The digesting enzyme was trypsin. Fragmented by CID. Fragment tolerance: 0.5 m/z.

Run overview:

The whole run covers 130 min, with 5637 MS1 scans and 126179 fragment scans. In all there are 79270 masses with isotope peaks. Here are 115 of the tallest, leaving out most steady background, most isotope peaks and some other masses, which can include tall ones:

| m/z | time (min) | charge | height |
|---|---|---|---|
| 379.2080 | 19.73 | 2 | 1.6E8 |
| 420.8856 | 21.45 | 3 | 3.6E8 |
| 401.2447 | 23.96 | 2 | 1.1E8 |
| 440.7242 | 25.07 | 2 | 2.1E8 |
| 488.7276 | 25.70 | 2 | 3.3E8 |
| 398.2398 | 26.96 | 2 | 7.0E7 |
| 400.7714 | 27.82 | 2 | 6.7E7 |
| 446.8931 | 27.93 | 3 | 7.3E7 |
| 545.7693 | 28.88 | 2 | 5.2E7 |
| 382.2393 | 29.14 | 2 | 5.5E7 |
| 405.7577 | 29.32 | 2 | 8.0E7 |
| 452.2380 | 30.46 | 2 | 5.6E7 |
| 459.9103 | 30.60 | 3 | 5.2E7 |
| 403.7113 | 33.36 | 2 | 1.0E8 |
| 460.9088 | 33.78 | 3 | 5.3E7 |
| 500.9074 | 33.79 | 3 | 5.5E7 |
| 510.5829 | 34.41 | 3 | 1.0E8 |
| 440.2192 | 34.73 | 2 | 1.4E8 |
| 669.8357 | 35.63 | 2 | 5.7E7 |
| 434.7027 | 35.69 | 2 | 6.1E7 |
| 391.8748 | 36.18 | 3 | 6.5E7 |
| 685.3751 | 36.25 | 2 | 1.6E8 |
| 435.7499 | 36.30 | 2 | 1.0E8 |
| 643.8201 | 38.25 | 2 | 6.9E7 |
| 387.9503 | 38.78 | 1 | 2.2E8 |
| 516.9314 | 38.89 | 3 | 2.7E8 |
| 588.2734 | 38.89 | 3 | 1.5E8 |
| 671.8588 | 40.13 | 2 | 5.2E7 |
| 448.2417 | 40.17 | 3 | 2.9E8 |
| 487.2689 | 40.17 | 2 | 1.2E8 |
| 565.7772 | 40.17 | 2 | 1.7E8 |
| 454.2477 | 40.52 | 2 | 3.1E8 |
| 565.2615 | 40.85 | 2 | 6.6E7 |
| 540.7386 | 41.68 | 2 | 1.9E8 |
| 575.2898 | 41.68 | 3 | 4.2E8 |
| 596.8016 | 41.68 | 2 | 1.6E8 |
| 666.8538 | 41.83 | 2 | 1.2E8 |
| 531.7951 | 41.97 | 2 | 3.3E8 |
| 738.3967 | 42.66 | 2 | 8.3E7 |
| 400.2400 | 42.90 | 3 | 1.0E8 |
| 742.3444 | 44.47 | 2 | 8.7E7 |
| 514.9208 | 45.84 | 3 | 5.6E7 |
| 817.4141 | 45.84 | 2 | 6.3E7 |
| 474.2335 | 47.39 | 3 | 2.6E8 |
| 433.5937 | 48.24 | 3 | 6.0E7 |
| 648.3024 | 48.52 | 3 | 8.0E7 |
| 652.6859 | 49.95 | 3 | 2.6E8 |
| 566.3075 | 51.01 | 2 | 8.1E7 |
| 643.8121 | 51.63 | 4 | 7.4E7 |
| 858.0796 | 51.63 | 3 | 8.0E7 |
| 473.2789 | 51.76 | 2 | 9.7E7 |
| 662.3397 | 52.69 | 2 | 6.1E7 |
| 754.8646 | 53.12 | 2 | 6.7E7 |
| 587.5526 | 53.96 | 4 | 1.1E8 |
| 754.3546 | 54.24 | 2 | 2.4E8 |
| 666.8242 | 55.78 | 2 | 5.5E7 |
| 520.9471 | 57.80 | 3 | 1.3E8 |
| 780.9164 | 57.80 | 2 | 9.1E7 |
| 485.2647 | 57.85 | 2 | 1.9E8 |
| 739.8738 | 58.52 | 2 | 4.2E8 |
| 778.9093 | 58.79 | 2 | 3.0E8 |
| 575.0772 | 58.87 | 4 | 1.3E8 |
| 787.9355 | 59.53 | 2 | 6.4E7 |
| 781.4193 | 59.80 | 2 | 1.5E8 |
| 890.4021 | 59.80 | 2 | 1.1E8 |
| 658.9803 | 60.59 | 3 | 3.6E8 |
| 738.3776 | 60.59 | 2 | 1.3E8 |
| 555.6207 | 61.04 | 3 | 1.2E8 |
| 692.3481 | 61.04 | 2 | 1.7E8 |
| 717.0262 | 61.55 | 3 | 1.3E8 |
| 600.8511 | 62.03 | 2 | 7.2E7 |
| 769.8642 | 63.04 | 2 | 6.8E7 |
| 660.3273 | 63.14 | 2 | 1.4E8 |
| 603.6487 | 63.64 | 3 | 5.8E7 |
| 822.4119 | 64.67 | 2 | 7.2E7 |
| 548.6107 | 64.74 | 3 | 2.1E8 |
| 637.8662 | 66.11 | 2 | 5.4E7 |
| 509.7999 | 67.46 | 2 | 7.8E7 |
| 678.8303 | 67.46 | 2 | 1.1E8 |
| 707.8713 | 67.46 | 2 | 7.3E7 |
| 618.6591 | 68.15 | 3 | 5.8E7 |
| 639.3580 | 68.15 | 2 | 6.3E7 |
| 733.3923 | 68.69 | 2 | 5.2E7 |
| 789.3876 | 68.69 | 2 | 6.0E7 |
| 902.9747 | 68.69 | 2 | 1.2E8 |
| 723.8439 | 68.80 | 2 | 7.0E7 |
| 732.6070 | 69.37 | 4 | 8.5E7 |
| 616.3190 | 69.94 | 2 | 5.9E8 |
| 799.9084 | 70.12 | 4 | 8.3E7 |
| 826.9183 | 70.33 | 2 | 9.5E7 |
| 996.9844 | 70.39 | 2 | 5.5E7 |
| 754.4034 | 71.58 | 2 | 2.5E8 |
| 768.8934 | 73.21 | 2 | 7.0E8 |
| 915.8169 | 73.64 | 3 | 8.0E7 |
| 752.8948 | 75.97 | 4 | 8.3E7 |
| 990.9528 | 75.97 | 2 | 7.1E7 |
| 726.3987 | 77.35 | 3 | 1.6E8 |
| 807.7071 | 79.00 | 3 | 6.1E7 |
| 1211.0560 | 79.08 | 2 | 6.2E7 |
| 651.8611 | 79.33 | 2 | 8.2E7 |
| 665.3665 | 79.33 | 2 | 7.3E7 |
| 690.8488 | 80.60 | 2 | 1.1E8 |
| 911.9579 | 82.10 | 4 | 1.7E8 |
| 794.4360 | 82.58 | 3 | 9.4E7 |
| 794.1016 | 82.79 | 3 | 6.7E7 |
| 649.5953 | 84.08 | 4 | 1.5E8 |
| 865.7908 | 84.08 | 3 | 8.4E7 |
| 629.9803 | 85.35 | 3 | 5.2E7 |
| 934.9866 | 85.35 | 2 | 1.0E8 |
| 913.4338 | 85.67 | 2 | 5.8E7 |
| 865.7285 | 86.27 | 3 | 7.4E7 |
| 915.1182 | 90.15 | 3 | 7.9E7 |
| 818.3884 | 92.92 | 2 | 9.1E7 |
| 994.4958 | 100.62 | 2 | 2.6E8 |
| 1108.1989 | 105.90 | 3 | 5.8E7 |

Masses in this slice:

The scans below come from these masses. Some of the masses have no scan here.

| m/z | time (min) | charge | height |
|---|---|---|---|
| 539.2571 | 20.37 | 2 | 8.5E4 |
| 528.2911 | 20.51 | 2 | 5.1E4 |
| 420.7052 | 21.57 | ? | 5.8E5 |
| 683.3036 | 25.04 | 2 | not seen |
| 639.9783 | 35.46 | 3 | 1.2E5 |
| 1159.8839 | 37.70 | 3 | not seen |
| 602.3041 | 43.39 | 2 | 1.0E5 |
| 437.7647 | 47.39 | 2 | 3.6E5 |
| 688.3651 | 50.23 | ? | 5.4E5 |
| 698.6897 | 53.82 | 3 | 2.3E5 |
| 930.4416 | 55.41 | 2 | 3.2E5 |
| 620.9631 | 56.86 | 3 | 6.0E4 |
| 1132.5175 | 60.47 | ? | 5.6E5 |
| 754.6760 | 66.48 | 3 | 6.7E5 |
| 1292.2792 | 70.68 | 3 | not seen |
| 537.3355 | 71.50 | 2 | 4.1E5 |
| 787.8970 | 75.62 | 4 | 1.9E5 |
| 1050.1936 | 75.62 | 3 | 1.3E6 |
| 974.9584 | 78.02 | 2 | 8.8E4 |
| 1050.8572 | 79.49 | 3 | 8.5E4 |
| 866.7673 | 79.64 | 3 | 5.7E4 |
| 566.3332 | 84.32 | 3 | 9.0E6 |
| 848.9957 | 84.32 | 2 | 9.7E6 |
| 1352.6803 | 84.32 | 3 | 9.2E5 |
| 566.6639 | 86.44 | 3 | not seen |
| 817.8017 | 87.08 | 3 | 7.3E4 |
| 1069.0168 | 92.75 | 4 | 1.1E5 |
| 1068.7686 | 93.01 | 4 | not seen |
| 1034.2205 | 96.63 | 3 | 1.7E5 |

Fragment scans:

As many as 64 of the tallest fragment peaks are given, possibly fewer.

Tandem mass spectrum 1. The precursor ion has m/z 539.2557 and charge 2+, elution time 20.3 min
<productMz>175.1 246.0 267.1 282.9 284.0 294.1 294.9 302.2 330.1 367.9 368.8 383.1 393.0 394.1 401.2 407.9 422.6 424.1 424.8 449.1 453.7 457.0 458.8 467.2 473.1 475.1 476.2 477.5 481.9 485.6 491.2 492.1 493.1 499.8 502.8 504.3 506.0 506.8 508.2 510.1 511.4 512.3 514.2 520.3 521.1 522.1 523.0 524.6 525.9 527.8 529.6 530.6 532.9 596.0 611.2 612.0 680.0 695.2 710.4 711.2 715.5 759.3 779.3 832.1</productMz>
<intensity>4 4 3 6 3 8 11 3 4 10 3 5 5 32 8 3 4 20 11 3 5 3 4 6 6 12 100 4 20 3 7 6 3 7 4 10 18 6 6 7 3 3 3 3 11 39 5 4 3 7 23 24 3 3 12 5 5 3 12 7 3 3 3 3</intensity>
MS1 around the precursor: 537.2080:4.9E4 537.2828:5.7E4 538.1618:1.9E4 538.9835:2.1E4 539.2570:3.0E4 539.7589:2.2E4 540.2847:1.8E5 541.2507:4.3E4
Candidates, best first:
  DDHVEVHAR: 0.99
Labelled peaks: 175.1 y1, 246.0 y2, 367.9 b3, 368.8 b3 M+1, 383.1 y3, 424.1 y7++, 449.1 b4-H2O, 467.2 b4, 481.9 y8++, 596.0 b5, 611.2 y5, 612.0 y5 M+1, 695.2 b6, 710.4 y6, 711.2 y6 M+1, 832.1 b7

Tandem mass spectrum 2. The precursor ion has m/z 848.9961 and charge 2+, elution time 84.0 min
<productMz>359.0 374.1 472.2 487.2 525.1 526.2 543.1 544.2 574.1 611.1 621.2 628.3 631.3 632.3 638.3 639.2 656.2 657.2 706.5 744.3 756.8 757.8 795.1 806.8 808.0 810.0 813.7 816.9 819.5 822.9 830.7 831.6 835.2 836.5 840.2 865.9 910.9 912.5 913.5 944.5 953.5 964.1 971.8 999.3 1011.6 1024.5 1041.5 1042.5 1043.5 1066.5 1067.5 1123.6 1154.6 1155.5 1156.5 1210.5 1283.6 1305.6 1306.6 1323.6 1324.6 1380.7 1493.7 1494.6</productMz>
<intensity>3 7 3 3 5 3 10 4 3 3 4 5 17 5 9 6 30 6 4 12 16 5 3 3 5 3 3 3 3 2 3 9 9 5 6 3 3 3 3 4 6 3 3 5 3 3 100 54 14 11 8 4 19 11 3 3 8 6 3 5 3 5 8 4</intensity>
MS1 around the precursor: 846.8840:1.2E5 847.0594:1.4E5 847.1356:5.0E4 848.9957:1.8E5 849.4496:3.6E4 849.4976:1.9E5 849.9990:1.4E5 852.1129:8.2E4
Candidates, best first:
  AITQELPSLLGSIGLGK: 0.99
Labelled peaks: 374.1 y4, 487.2 y5, 525.1 b5-H2O, 543.1 b5, 544.2 b5 M+1, 628.3 a6, 631.3 y7, 632.3 y7 M+1, 638.3 b6-H2O, 656.2 b6, 657.2 b6 M+1, 706.5 y14++, 744.3 y8, 756.8 y15++, 944.5 y10, 953.5 b9, 1024.5 y11-NH3, 1041.5 y11, 1042.5 y11 M+1, 1066.5 b10, 1067.5 b10 M+1, 1123.6 b11, 1154.6 y12, 1155.5 y12 M+1, 1210.5 b12, 1283.6 y13, 1305.6 b13-H2O, 1323.6 b13, 1324.6 b13 M+1, 1380.7 b14, 1493.7 b15

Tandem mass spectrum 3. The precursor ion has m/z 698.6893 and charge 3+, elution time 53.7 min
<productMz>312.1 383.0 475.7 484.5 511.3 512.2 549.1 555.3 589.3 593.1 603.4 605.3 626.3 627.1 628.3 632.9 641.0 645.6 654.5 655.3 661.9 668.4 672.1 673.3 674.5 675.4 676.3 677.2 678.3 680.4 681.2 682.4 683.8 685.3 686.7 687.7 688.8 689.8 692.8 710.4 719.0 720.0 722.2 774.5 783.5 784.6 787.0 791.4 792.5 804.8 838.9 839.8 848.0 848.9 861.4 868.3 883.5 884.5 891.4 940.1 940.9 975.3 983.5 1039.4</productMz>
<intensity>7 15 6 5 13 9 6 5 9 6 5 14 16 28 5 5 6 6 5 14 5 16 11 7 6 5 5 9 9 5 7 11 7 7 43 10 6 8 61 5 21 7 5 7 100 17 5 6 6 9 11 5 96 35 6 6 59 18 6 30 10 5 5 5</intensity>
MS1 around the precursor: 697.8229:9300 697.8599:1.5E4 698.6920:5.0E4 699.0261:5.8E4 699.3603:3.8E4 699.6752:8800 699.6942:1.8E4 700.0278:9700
Candidates, best first:
  QSLAEEQVTAFVNKPSMSK: 0.99
Labelled peaks: 511.3 b5-H2O, 589.3 y16+++, 605.3 y11++, 627.1 y17+++, 655.3 y12++, 677.2 y6, 692.8 p-H2O+++, 719.0 y13++, 783.5 y14++, 791.4 y7, 838.9 y15-H2O++, 848.0 y15++, 883.5 y16++, 940.1 y17++, 983.5 y18++

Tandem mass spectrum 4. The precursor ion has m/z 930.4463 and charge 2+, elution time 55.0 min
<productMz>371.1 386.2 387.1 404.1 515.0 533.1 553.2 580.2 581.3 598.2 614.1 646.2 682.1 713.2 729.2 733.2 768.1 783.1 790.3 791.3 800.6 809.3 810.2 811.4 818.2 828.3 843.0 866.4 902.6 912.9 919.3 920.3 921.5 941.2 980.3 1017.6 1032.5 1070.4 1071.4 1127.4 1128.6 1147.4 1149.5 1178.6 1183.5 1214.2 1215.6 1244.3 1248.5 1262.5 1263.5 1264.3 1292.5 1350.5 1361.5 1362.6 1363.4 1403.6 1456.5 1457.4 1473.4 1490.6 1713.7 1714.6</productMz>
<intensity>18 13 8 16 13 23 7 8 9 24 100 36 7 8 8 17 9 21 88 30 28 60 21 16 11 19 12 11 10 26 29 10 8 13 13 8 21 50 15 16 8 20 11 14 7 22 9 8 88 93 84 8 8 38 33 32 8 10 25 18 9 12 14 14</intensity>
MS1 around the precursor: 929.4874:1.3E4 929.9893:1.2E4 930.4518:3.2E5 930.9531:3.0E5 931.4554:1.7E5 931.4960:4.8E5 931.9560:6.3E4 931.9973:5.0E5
Candidates, best first:
  LEQQVDDLEGSLEQEK: 0.99
Labelled peaks: 371.1 b3, 404.1 y3, 533.1 y4, 580.2 b5-H2O, 581.3 b5-NH3, 598.2 b5, 646.2 y5, 713.2 b6, 733.2 y6, 790.3 y7, 791.3 y7 M+1, 809.3 y14++, 828.3 b7, 919.3 y8, 920.3 y8 M+1, 941.2 b8, 1032.5 y9, 1070.4 b9, 1071.4 b9 M+1, 1127.4 b10, 1128.6 b10 M+1, 1147.4 y10, 1262.5 y11, 1263.5 y11 M+1, 1361.5 y12, 1362.6 y12 M+1, 1456.5 b13, 1457.4 b13 M+1, 1713.7 b15, 1714.6 b15 M+1

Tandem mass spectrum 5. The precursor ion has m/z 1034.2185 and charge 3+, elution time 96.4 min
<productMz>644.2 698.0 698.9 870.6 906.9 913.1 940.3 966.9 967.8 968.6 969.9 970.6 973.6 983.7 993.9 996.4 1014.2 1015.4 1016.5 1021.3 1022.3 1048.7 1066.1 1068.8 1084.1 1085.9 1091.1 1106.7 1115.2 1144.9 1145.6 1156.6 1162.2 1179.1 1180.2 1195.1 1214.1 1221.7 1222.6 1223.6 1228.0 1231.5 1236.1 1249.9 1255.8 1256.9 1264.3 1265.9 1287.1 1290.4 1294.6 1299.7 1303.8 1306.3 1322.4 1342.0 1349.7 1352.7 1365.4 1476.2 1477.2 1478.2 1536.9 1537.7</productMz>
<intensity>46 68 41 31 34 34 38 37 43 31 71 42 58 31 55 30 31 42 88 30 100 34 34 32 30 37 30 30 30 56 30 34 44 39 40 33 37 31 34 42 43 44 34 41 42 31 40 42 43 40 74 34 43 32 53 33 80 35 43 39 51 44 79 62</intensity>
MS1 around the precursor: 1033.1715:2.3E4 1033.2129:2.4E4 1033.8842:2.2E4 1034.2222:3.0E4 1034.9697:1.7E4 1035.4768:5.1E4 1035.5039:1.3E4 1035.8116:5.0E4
Candidates, best first:
  VLC[+57.0215]ELADLQDKEVGDGTTSVVIIAAELLK selected as M+1: 0.60
  other: 0.40
Labelled peaks: 644.2 y6, 870.6 y8, 969.9 y9, 1016.5 b19++, 1066.1 b20++, 1068.8 y10, 1115.2 b21++, 1264.3 b24++, 1299.7 y25++ or b25++, 1477.2 b28++

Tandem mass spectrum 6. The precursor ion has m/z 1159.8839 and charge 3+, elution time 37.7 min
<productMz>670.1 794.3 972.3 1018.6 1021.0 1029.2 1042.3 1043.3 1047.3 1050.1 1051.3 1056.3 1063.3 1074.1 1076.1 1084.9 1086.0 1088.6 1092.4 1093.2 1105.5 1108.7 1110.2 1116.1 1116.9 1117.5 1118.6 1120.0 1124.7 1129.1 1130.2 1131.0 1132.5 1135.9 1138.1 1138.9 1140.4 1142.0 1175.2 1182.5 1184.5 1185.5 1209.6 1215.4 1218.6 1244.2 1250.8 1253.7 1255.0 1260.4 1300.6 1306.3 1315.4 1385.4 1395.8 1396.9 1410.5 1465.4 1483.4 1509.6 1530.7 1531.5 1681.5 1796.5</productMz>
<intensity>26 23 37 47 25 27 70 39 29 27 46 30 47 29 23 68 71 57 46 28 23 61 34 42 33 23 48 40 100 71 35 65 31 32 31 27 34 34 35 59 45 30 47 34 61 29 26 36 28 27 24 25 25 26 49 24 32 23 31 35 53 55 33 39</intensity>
Candidates, best first:
  GGTGGSPGSSSSSGSSREDSAPVTTVAAAGQVQQQQR selected as M+1: 0.20
  PGTLYVYIIYGMYFC[+57.0215]M[+15.9949]NISSQGDGAC[+57.0215]VLLR: 0.15
  other: 0.65
Labelled peaks (first sequence): 670.1 y5-NH3, 1021.0 y31+++, 1042.3 y9 or y20++, 1047.3 b24++, 1050.1 y32+++, 1063.3 b14, 1182.5 b27++, 1184.5 y11, 1185.5 y11 M+1, 1253.7 b29++, 1395.8 b32++, 1410.5 y28++, 1530.7 y31++, 1681.5 y35++ or y16

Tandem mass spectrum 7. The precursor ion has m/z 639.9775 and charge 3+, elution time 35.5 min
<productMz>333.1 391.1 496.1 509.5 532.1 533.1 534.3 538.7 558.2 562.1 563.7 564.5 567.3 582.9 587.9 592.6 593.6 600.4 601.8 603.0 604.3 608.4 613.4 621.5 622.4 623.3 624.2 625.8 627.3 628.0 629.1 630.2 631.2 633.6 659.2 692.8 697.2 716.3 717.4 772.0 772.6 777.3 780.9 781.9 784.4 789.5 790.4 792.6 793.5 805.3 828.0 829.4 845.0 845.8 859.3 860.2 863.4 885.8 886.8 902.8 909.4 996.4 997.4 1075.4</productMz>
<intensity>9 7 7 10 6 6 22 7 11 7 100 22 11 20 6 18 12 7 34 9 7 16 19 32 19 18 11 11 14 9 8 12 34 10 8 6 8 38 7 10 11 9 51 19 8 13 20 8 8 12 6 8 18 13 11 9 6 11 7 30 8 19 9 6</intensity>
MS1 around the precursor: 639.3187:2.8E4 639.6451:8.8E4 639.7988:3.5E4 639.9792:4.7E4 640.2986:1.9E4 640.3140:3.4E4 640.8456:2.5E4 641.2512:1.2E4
Candidates, best first:
  GDPGFQGMPGIGGSPGITGSK selected as M+1: 0.20
  QAQREAEMDSIPMGLNK: 0.15
  other: 0.65
Labelled peaks (first sequence): 558.2 b12++, 630.2 y14++ or b14++, 659.2 b7 or y7, 790.4 b8, 885.8 b20++

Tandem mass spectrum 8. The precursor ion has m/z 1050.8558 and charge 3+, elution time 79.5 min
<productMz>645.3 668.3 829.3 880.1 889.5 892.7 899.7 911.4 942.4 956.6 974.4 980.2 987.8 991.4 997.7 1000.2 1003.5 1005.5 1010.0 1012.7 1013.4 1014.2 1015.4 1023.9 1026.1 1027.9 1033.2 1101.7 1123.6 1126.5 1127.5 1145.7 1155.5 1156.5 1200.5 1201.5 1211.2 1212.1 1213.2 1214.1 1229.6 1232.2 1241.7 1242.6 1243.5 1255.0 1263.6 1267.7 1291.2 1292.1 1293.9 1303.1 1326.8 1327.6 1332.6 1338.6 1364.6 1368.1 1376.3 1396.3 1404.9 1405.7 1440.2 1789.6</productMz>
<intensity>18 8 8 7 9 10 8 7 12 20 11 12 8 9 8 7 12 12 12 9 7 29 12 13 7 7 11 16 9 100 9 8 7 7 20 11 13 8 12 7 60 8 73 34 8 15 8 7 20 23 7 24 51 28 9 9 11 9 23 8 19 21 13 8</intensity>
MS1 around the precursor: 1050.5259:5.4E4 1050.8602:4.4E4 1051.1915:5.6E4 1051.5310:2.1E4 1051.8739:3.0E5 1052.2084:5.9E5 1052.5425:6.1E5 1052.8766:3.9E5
Candidates, best first:
  AAQAGVAVGDWVLNIDGEN[+0.9840]AGSLTHIEAQNK selected as M+1: 0.45
  AAQAGVAVGDWVLN[+0.9840]IDGENAGSLTHIEAQNK selected as M+1: 0.40
  other: 0.15
Labelled peaks (first sequence): 668.3 b8, 899.7 y17++, 956.6 y18++, 1003.5 y29+++, 1005.5 b21++, 1013.4 y19++, 1123.6 y10-NH3, 1155.5 y21++, 1213.2 y22++, 1241.7 y23++, 1291.2 y24++, 1326.8 y25++, 1376.3 y26++, 1404.9 y27++, 1440.2 y28++

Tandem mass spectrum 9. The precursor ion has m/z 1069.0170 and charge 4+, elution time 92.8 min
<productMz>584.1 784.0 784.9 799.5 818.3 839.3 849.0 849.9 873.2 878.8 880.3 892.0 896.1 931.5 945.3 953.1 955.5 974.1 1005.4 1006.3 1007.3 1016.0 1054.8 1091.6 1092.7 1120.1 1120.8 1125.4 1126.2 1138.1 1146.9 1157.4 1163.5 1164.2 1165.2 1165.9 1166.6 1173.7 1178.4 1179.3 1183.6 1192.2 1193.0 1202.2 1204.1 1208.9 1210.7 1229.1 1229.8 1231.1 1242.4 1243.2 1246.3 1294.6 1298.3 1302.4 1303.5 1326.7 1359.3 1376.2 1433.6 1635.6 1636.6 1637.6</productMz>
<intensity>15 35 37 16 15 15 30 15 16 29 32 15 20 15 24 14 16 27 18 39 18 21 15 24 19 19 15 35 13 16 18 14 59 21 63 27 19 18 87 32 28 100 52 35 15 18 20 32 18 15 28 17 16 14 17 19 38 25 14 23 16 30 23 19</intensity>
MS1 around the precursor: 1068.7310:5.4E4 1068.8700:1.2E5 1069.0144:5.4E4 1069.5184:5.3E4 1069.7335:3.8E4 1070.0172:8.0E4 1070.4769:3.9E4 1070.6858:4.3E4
Candidates, best first:
  ITAEEATKSSYLNIVGLVGSIDNDFC[+57.0215]GTDMTIGTDSALHR selected as M+1: 0.35
  other: 0.65
Labelled peaks: 799.5 y7, 839.3 b16++ or y8-NH3, 896.1 b17++, 931.5 b9, 974.1 b19++, 1006.3 y18++, 1120.1 y20++, 1163.5 y21++, 1192.2 y22++, 1246.3 b24++, 1294.6 b12, 1298.3 y24++, 1326.7 y25++, 1376.2 y26++

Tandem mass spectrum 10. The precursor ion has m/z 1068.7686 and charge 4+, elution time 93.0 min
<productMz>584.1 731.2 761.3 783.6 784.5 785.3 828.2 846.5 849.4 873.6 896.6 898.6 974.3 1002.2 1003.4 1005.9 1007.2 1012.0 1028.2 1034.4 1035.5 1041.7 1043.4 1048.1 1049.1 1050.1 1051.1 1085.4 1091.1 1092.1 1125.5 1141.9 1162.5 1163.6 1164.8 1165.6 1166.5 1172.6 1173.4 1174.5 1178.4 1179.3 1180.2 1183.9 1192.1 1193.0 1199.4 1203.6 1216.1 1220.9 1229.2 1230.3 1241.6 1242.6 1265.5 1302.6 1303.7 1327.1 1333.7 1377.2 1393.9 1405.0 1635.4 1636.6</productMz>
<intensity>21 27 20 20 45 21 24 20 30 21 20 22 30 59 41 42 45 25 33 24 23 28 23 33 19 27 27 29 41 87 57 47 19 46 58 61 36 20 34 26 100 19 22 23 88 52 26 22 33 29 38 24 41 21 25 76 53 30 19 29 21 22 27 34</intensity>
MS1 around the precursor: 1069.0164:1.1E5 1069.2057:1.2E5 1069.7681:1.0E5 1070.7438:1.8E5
Candidates, best first:
  ITAEEATKSSYLNIVGLVGSIDNDFC[+57.0215]GTDMTIGTDSALHR: 0.60
  other: 0.40
Labelled peaks: 761.3 b14++, 828.2 y23+++, 974.3 b19++, 1163.6 y21++, 1192.1 y22++, 1241.6 y23++, 1327.1 y25++

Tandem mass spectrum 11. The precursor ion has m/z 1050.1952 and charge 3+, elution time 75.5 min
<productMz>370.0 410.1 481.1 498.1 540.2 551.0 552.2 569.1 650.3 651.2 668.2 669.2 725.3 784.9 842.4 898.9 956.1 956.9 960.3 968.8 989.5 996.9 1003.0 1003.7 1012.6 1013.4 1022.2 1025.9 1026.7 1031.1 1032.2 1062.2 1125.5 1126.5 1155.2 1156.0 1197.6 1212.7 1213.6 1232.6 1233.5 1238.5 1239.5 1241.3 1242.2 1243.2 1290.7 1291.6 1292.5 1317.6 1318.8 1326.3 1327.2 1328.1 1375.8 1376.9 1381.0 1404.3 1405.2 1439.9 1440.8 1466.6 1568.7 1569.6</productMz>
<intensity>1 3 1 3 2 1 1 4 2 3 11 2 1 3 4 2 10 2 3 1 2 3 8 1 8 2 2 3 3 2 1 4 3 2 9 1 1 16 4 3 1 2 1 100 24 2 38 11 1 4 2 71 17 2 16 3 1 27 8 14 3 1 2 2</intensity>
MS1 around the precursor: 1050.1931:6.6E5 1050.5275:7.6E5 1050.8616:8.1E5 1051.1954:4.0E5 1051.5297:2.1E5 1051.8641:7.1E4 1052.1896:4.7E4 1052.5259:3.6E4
Candidates, best first:
  AAQAGVAVGDWVLNIDGENAGSLTHIEAQNK: 0.99
Labelled peaks: 498.1 b6, 569.1 b7, 651.2 b8-NH3, 668.2 b8, 669.2 b8 M+1, 784.9 y15++, 842.4 y16++, 898.9 y17++, 956.1 y18++, 960.3 y28+++, 1003.0 y29+++, 1012.6 y19++, 1062.2 y20++, 1125.5 b12, 1126.5 b12 M+1, 1155.2 y21++, 1212.7 y22++, 1238.5 b13, 1239.5 b13 M+1, 1241.3 y23++, 1290.7 y24++, 1326.3 y25++, 1375.8 y26++, 1404.3 y27++, 1439.9 y28++, 1568.7 y15, 1569.6 y15 M+1

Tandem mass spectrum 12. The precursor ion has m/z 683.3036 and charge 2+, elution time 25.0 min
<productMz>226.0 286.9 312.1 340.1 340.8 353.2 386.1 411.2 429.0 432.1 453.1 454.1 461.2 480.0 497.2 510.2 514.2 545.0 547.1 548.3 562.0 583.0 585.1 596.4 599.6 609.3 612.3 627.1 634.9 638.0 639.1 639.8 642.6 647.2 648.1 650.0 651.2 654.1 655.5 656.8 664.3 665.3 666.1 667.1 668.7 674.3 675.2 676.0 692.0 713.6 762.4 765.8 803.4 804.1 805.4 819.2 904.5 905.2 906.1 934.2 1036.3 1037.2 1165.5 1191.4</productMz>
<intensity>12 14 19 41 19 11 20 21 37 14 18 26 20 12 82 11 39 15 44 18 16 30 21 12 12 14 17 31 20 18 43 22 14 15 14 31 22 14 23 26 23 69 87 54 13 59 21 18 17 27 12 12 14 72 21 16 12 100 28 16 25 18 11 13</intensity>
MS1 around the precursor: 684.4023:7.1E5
Candidates, best first:
  LSEMTEQDQQ[+0.9840]R: 0.65
  LSEMTEQDQ[+0.9840]QR: 0.35
Labelled peaks (first sequence): 312.1 b3-H2O, 432.1 y3, 453.1 y7++, 461.2 b4, 547.1 y4, 548.3 y4 M+1, 562.0 b5, 627.1 y10++, 674.3 p-H2O++, 675.2 y5, 804.1 y6, 819.2 b7, 905.2 y7, 906.1 y7 M+1, 934.2 b8, 1036.3 y8, 1037.2 y8 M+1, 1165.5 y9, 1191.4 b10

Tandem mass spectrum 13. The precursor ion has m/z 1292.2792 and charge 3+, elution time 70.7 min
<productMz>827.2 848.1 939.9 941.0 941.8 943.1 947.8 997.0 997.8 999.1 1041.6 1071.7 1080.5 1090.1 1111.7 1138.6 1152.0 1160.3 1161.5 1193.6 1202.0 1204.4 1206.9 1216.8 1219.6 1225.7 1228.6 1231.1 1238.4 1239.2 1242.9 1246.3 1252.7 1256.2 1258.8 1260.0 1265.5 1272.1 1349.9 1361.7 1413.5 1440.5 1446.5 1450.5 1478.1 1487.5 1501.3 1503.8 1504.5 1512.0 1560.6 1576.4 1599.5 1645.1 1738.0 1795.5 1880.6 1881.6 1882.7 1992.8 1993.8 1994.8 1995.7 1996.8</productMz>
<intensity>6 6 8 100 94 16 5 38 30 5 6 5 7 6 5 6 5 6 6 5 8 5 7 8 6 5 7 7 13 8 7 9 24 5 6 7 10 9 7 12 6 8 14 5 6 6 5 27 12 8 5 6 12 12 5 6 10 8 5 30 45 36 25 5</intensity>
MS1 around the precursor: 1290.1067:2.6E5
Candidates, best first:
  SALTIQFIQSYFVTDYDPTIEDSYTKQCVIDDR: 0.75
  other: 0.25
Labelled peaks: 848.1 y7, 939.9 b16++, 997.0 b17++, 1138.6 y19++, 1216.8 b21++, 1238.4 y21++, 1252.7 b11, 1265.5 b22-H2O++, 1501.3 y25++, 1599.5 b14, 1992.8 b17, 1993.8 b17 M+1

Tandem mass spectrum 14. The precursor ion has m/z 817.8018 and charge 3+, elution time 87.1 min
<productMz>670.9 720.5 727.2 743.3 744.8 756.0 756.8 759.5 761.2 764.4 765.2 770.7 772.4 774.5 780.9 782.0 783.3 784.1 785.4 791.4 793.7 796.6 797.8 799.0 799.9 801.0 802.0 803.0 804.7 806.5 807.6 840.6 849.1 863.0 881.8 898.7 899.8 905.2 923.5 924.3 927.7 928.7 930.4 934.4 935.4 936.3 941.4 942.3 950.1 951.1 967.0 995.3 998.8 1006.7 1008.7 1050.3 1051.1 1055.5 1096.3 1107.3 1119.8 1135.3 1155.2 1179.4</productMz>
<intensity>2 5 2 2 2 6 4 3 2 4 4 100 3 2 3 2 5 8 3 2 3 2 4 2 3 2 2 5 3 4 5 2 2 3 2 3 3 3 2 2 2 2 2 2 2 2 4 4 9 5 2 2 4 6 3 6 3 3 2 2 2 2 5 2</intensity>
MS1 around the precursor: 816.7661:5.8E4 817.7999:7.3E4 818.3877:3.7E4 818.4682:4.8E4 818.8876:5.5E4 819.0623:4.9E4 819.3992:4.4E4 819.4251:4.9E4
Candidates, best first:
  AAPLSLCALTAVDQSVLLLKPEAK: 0.90
Labelled peaks: 770.7 y22+++ or b16++, 950.1 y18++

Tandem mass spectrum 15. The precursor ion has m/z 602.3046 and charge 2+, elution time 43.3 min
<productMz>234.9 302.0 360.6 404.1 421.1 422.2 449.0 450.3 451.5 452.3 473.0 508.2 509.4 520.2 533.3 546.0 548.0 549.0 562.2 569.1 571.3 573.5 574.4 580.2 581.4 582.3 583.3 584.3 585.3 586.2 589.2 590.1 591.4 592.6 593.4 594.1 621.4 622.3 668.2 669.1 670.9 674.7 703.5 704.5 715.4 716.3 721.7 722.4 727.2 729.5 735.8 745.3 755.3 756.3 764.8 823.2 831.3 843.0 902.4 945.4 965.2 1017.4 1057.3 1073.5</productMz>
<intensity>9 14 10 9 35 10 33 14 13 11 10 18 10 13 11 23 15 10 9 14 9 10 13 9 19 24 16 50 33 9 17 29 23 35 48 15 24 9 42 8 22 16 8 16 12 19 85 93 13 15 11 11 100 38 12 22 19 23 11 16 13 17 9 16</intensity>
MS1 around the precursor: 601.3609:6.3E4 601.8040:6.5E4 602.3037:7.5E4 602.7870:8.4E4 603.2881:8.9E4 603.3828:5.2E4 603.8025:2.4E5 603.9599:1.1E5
Candidates, best first:
  GEDFPANNIVK: 0.80
  other: 0.20
Labelled peaks: 302.0 b3, 421.1 a4, 449.0 b4, 473.0 y4, 546.0 b5, 593.4 p-H2O++, 755.3 y7, 756.3 y7 M+1, 902.4 y8, 1017.4 y9, 1057.3 b10

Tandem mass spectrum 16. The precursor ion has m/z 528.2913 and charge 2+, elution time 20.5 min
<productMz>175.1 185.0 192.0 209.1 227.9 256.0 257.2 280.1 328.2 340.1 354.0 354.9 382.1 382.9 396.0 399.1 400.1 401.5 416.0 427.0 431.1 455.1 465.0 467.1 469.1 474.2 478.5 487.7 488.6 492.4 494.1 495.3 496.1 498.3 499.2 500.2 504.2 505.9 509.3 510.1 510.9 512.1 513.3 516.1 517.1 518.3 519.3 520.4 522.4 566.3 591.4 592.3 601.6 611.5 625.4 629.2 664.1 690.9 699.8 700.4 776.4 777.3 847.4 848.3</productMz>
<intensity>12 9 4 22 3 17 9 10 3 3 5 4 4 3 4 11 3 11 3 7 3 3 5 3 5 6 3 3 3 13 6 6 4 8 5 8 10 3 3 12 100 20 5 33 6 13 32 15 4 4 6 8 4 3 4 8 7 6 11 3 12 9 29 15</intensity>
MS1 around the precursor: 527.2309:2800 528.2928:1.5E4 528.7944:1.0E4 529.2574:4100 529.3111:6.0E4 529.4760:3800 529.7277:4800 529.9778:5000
Candidates, best first: no confident match

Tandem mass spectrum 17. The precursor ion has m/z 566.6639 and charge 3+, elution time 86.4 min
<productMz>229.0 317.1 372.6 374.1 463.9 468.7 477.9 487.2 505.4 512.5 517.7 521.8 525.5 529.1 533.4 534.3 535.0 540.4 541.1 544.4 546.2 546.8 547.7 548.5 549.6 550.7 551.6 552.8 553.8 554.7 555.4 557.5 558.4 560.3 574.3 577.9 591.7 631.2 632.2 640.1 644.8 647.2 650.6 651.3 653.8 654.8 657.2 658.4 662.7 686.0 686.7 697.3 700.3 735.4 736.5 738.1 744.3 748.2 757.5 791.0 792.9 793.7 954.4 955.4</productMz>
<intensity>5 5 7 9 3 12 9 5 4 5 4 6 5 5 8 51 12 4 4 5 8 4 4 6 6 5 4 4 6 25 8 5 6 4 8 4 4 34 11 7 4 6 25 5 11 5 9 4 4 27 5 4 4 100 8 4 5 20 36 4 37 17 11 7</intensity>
Against scan 2, this peptide measures about 0.99 Da heavier. The peaks in common include scan 2's y4, y5, y7 and y8.
Candidates, best first:
  AITQ[+0.9840]ELPSLLGSIGLGK: 0.95
Labelled peaks: 317.1 y3, 372.6 y8++, 374.1 y4, 468.7 b9-H2O++, 477.9 b9++, 487.2 y5, 534.3 b10++, 574.3 y6, 577.9 y12++, 631.2 y7, 632.2 y7 M+1, 653.8 b13-H2O++, 657.2 b6, 658.4 b6 M+1, 662.7 b13++, 744.3 y8, 748.2 b15++ or y15-H2O++, 757.5 y15++, 954.4 b9, 955.4 b9 M+1

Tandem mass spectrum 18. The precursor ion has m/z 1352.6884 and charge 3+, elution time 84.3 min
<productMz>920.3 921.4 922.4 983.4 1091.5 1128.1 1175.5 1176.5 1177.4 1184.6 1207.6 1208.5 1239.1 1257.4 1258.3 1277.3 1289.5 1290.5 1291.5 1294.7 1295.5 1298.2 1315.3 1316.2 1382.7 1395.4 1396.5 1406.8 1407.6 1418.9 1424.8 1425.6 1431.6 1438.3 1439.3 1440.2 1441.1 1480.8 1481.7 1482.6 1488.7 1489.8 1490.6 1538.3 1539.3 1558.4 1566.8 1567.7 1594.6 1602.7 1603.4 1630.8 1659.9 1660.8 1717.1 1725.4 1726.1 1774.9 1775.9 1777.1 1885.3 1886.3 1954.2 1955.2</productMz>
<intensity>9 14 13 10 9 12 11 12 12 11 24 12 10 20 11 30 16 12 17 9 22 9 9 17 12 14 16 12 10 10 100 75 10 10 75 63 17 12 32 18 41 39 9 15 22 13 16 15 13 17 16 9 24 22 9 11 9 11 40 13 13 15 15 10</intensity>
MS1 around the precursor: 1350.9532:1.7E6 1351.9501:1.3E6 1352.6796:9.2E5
Candidates, best first:
  IIPTLEEGLQLPSPTATSQ[+0.9840]LPLKSDAVEC[+57.0215]LN[+0.9840]YQHYK: 0.40
  IIPTLEEGLQ[+0.9840]LPSPTATSQLPLKSDAVEC[+57.0215]LN[+0.9840]YQHYK: 0.15
  IIPTLEEGLQLPSPTATSQ[+0.9840]LPLKSDAVEC[+57.0215]LNYQ[+0.9840]HYK: 0.10
  IIPTLEEGLQ[+0.9840]LPSPTATSQLPLKSDAVEC[+57.0215]LNYQ[+0.9840]HYK: 0.05
  other: 0.30
Labelled peaks (first sequence): 983.4 y16++, 1207.6 b11, 1208.5 b11 M+1, 1277.3 y34+++, 1316.2 b25++, 1424.8 y25++, 1481.7 y26++, 1488.7 b14, 1489.8 b14 M+1, 1602.7 b30++ or y28++, 1630.8 y29++, 1659.9 b31++

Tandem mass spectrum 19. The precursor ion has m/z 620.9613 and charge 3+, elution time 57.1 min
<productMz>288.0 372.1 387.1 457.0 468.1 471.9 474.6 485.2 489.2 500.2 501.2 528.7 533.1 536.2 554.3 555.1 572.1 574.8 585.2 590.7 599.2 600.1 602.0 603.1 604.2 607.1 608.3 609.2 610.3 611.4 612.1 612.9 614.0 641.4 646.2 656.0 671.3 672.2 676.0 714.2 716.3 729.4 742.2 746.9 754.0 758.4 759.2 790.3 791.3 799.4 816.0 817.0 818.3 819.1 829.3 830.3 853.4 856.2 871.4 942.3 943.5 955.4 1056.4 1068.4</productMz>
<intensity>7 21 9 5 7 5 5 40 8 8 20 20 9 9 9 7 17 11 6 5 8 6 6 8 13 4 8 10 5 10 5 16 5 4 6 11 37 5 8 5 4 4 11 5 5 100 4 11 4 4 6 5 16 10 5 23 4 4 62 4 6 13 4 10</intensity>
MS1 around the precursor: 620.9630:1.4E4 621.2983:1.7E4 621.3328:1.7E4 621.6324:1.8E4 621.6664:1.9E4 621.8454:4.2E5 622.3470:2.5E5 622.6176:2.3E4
Compared with scan 4, the neutral mass is about 0.98 Da heavier. The peaks in common include that scan's y4, y5 and y7.
Candidates, best first:
  LEQ[+0.9840]QVDDLEGSLEQEK: 0.60
  LEQQ[+0.9840]VDDLEGSLEQEK: 0.20
  other: 0.20
Labelled peaks (first sequence): 372.1 b3, 387.1 y3-NH3, 500.2 b4, 533.1 y4, 536.2 b9++, 574.8 y10++, 599.2 b5, 608.3 b11++, 646.2 y5, 656.0 b12-H2O++, 714.2 b6, 729.4 b13++, 790.3 y7, 791.3 y7 M+1, 829.3 b7, 942.3 b8

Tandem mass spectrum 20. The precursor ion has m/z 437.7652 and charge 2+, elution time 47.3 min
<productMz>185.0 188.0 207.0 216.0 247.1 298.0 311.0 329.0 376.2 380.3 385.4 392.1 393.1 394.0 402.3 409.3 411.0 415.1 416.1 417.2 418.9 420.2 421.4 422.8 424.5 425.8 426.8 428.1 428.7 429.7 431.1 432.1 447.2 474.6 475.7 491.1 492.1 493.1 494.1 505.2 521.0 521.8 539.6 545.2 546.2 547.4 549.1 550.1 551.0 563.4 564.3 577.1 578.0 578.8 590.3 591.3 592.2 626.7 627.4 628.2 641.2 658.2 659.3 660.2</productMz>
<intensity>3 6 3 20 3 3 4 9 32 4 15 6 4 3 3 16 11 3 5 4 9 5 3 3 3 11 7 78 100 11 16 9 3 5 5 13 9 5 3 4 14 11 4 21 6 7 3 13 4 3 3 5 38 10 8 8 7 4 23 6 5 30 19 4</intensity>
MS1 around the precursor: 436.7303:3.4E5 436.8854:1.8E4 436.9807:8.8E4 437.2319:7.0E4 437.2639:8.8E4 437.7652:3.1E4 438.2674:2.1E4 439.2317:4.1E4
Candidates, best first:
  DTLVISVK: 0.55
  NTILWVK selected as M+1: 0.10
  other: 0.35
Labelled peaks (first sequence): 411.0 b4-H2O, 428.7 p-H2O++, 545.2 y5, 546.2 y5 M+1, 658.2 y6

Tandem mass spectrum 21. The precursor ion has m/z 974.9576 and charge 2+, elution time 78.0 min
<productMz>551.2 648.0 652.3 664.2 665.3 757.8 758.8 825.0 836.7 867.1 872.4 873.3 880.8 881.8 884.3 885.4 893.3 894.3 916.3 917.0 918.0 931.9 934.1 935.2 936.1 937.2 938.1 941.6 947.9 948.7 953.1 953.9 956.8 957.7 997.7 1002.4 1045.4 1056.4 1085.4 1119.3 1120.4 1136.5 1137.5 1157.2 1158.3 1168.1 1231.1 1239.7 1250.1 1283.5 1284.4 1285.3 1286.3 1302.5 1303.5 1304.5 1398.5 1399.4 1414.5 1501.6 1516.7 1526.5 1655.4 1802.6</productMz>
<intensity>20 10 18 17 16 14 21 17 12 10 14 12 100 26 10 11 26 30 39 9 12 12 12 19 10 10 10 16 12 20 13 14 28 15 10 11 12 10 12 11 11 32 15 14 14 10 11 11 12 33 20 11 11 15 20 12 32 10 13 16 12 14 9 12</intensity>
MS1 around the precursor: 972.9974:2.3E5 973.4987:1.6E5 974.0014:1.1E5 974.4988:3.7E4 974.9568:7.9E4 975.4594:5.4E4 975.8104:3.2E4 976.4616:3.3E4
Candidates, best first:
  SNVFSMFDQTQIQEFK: 0.99
Labelled peaks: 551.2 y4, 648.0 b6-H2O, 664.2 y5, 825.0 y13++, 893.3 y7, 1056.4 b9, 1119.3 y9-NH3, 1136.5 y9, 1137.5 y9 M+1, 1157.2 b10, 1283.5 y10, 1284.4 y10 M+1, 1398.5 b12, 1399.4 b12 M+1, 1414.5 y11, 1501.6 y12, 1526.5 b13, 1802.6 b15

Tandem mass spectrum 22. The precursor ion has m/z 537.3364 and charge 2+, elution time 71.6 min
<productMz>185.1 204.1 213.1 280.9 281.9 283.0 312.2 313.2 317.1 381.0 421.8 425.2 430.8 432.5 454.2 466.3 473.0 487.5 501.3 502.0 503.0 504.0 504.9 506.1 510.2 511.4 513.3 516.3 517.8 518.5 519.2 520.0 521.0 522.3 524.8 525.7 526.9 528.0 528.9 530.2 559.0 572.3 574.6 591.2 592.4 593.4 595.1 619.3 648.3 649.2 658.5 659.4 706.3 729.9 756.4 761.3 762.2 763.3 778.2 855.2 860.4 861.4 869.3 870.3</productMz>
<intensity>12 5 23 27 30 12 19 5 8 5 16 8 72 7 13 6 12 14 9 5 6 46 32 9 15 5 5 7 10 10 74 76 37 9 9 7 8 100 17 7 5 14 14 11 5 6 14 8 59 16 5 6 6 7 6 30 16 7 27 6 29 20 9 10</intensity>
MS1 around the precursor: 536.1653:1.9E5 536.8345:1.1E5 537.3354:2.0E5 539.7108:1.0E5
Candidates, best first:
  VLITTDLLGK selected as M+1: 0.95
Labelled peaks: 185.1 a2, 204.1 y2, 213.1 b2, 317.1 y3, 430.8 y8++, 487.5 y9++, 510.2 b5-H2O, 511.4 b5-H2O M+1, 528.0 p-H2O++, 756.4 b7, 860.4 y8, 861.4 y8 M+1, 869.3 b8

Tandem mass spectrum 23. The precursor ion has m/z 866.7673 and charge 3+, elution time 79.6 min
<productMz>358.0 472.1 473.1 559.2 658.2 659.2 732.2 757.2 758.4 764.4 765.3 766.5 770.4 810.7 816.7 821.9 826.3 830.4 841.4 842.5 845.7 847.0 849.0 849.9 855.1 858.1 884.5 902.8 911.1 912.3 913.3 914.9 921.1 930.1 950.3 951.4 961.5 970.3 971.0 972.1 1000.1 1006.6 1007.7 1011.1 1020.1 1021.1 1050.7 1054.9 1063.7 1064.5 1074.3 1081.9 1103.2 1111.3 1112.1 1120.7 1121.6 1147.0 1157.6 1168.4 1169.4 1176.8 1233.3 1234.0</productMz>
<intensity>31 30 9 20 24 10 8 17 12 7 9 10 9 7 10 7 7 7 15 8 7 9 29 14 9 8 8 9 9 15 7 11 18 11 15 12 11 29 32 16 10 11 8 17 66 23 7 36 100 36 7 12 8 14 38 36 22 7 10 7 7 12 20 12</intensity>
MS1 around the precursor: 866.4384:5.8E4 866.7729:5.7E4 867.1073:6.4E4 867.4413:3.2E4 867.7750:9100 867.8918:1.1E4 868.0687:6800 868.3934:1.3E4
Candidates, best first:
  HYTIAALLSPYSYSTTAVVSNPQN selected as M+1: 0.80
  other: 0.20
Labelled peaks: 358.0 y3, 472.1 y4, 473.1 y4 M+1, 559.2 y5, 658.2 y6, 757.2 y7, 770.4 b7, 912.3 y9-NH3 or b17-H2O++, 921.1 b17++, 961.5 b18-H2O++, 970.3 b18++ or b9, 1011.1 b19-H2O++, 1020.1 b19++, 1063.7 b20++, 1120.7 b21++, 1233.3 b23++

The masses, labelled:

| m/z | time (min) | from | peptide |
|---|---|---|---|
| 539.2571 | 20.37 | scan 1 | DDHVEVHAR |
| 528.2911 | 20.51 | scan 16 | no label |
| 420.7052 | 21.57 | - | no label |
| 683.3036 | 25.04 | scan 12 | LSEMTEQDQQ[+0.9840]R (site uncertain) |
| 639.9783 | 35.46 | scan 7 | GDPGFQGMPGIGGSPGITGSK selected as M+1 (only a guess) |
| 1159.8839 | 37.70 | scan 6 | GGTGGSPGSSSSSGSSREDSAPVTTVAAAGQVQQQQR selected as M+1 (only a guess) |
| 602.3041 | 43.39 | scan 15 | GEDFPANNIVK (uncertain) |
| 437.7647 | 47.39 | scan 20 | DTLVISVK (uncertain) |
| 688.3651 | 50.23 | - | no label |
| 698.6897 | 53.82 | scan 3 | QSLAEEQVTAFVNKPSMSK |
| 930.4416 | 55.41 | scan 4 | LEQQVDDLEGSLEQEK |
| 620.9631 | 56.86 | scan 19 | LEQ[+0.9840]QVDDLEGSLEQEK (site uncertain) |
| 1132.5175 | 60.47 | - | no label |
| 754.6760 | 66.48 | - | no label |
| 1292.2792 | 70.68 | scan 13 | SALTIQFIQSYFVTDYDPTIEDSYTKQCVIDDR (uncertain) |
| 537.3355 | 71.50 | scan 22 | VLITTDLLGK selected as M+1 |
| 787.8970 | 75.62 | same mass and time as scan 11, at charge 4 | AAQAGVAVGDWVLNIDGENAGSLTHIEAQNK |
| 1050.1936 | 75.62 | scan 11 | AAQAGVAVGDWVLNIDGENAGSLTHIEAQNK |
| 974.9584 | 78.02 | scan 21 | SNVFSMFDQTQIQEFK |
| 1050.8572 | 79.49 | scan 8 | AAQAGVAVGDWVLNIDGEN[+0.9840]AGSLTHIEAQNK selected as M+1 (uncertain) |
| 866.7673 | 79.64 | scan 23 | HYTIAALLSPYSYSTTAVVSNPQN selected as M+1 (uncertain) |
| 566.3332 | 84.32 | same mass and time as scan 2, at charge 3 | AITQELPSLLGSIGLGK |
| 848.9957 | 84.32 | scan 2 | AITQELPSLLGSIGLGK |
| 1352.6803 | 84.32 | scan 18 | IIPTLEEGLQLPSPTATSQ[+0.9840]LPLKSDAVEC[+57.0215]LN[+0.9840]YQHYK (only a guess) |
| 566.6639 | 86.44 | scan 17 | AITQ[+0.9840]ELPSLLGSIGLGK |
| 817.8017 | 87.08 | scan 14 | AAPLSLCALTAVDQSVLLLKPEAK |
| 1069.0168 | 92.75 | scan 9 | ITAEEATKSSYLNIVGLVGSIDNDFC[+57.0215]GTDMTIGTDSALHR selected as M+1 (only a guess) |
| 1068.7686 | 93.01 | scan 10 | ITAEEATKSSYLNIVGLVGSIDNDFC[+57.0215]GTDMTIGTDSALHR (uncertain) |
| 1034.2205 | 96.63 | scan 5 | VLC[+57.0215]ELADLQDKEVGDGTTSVVIIAAELLK selected as M+1 (uncertain) |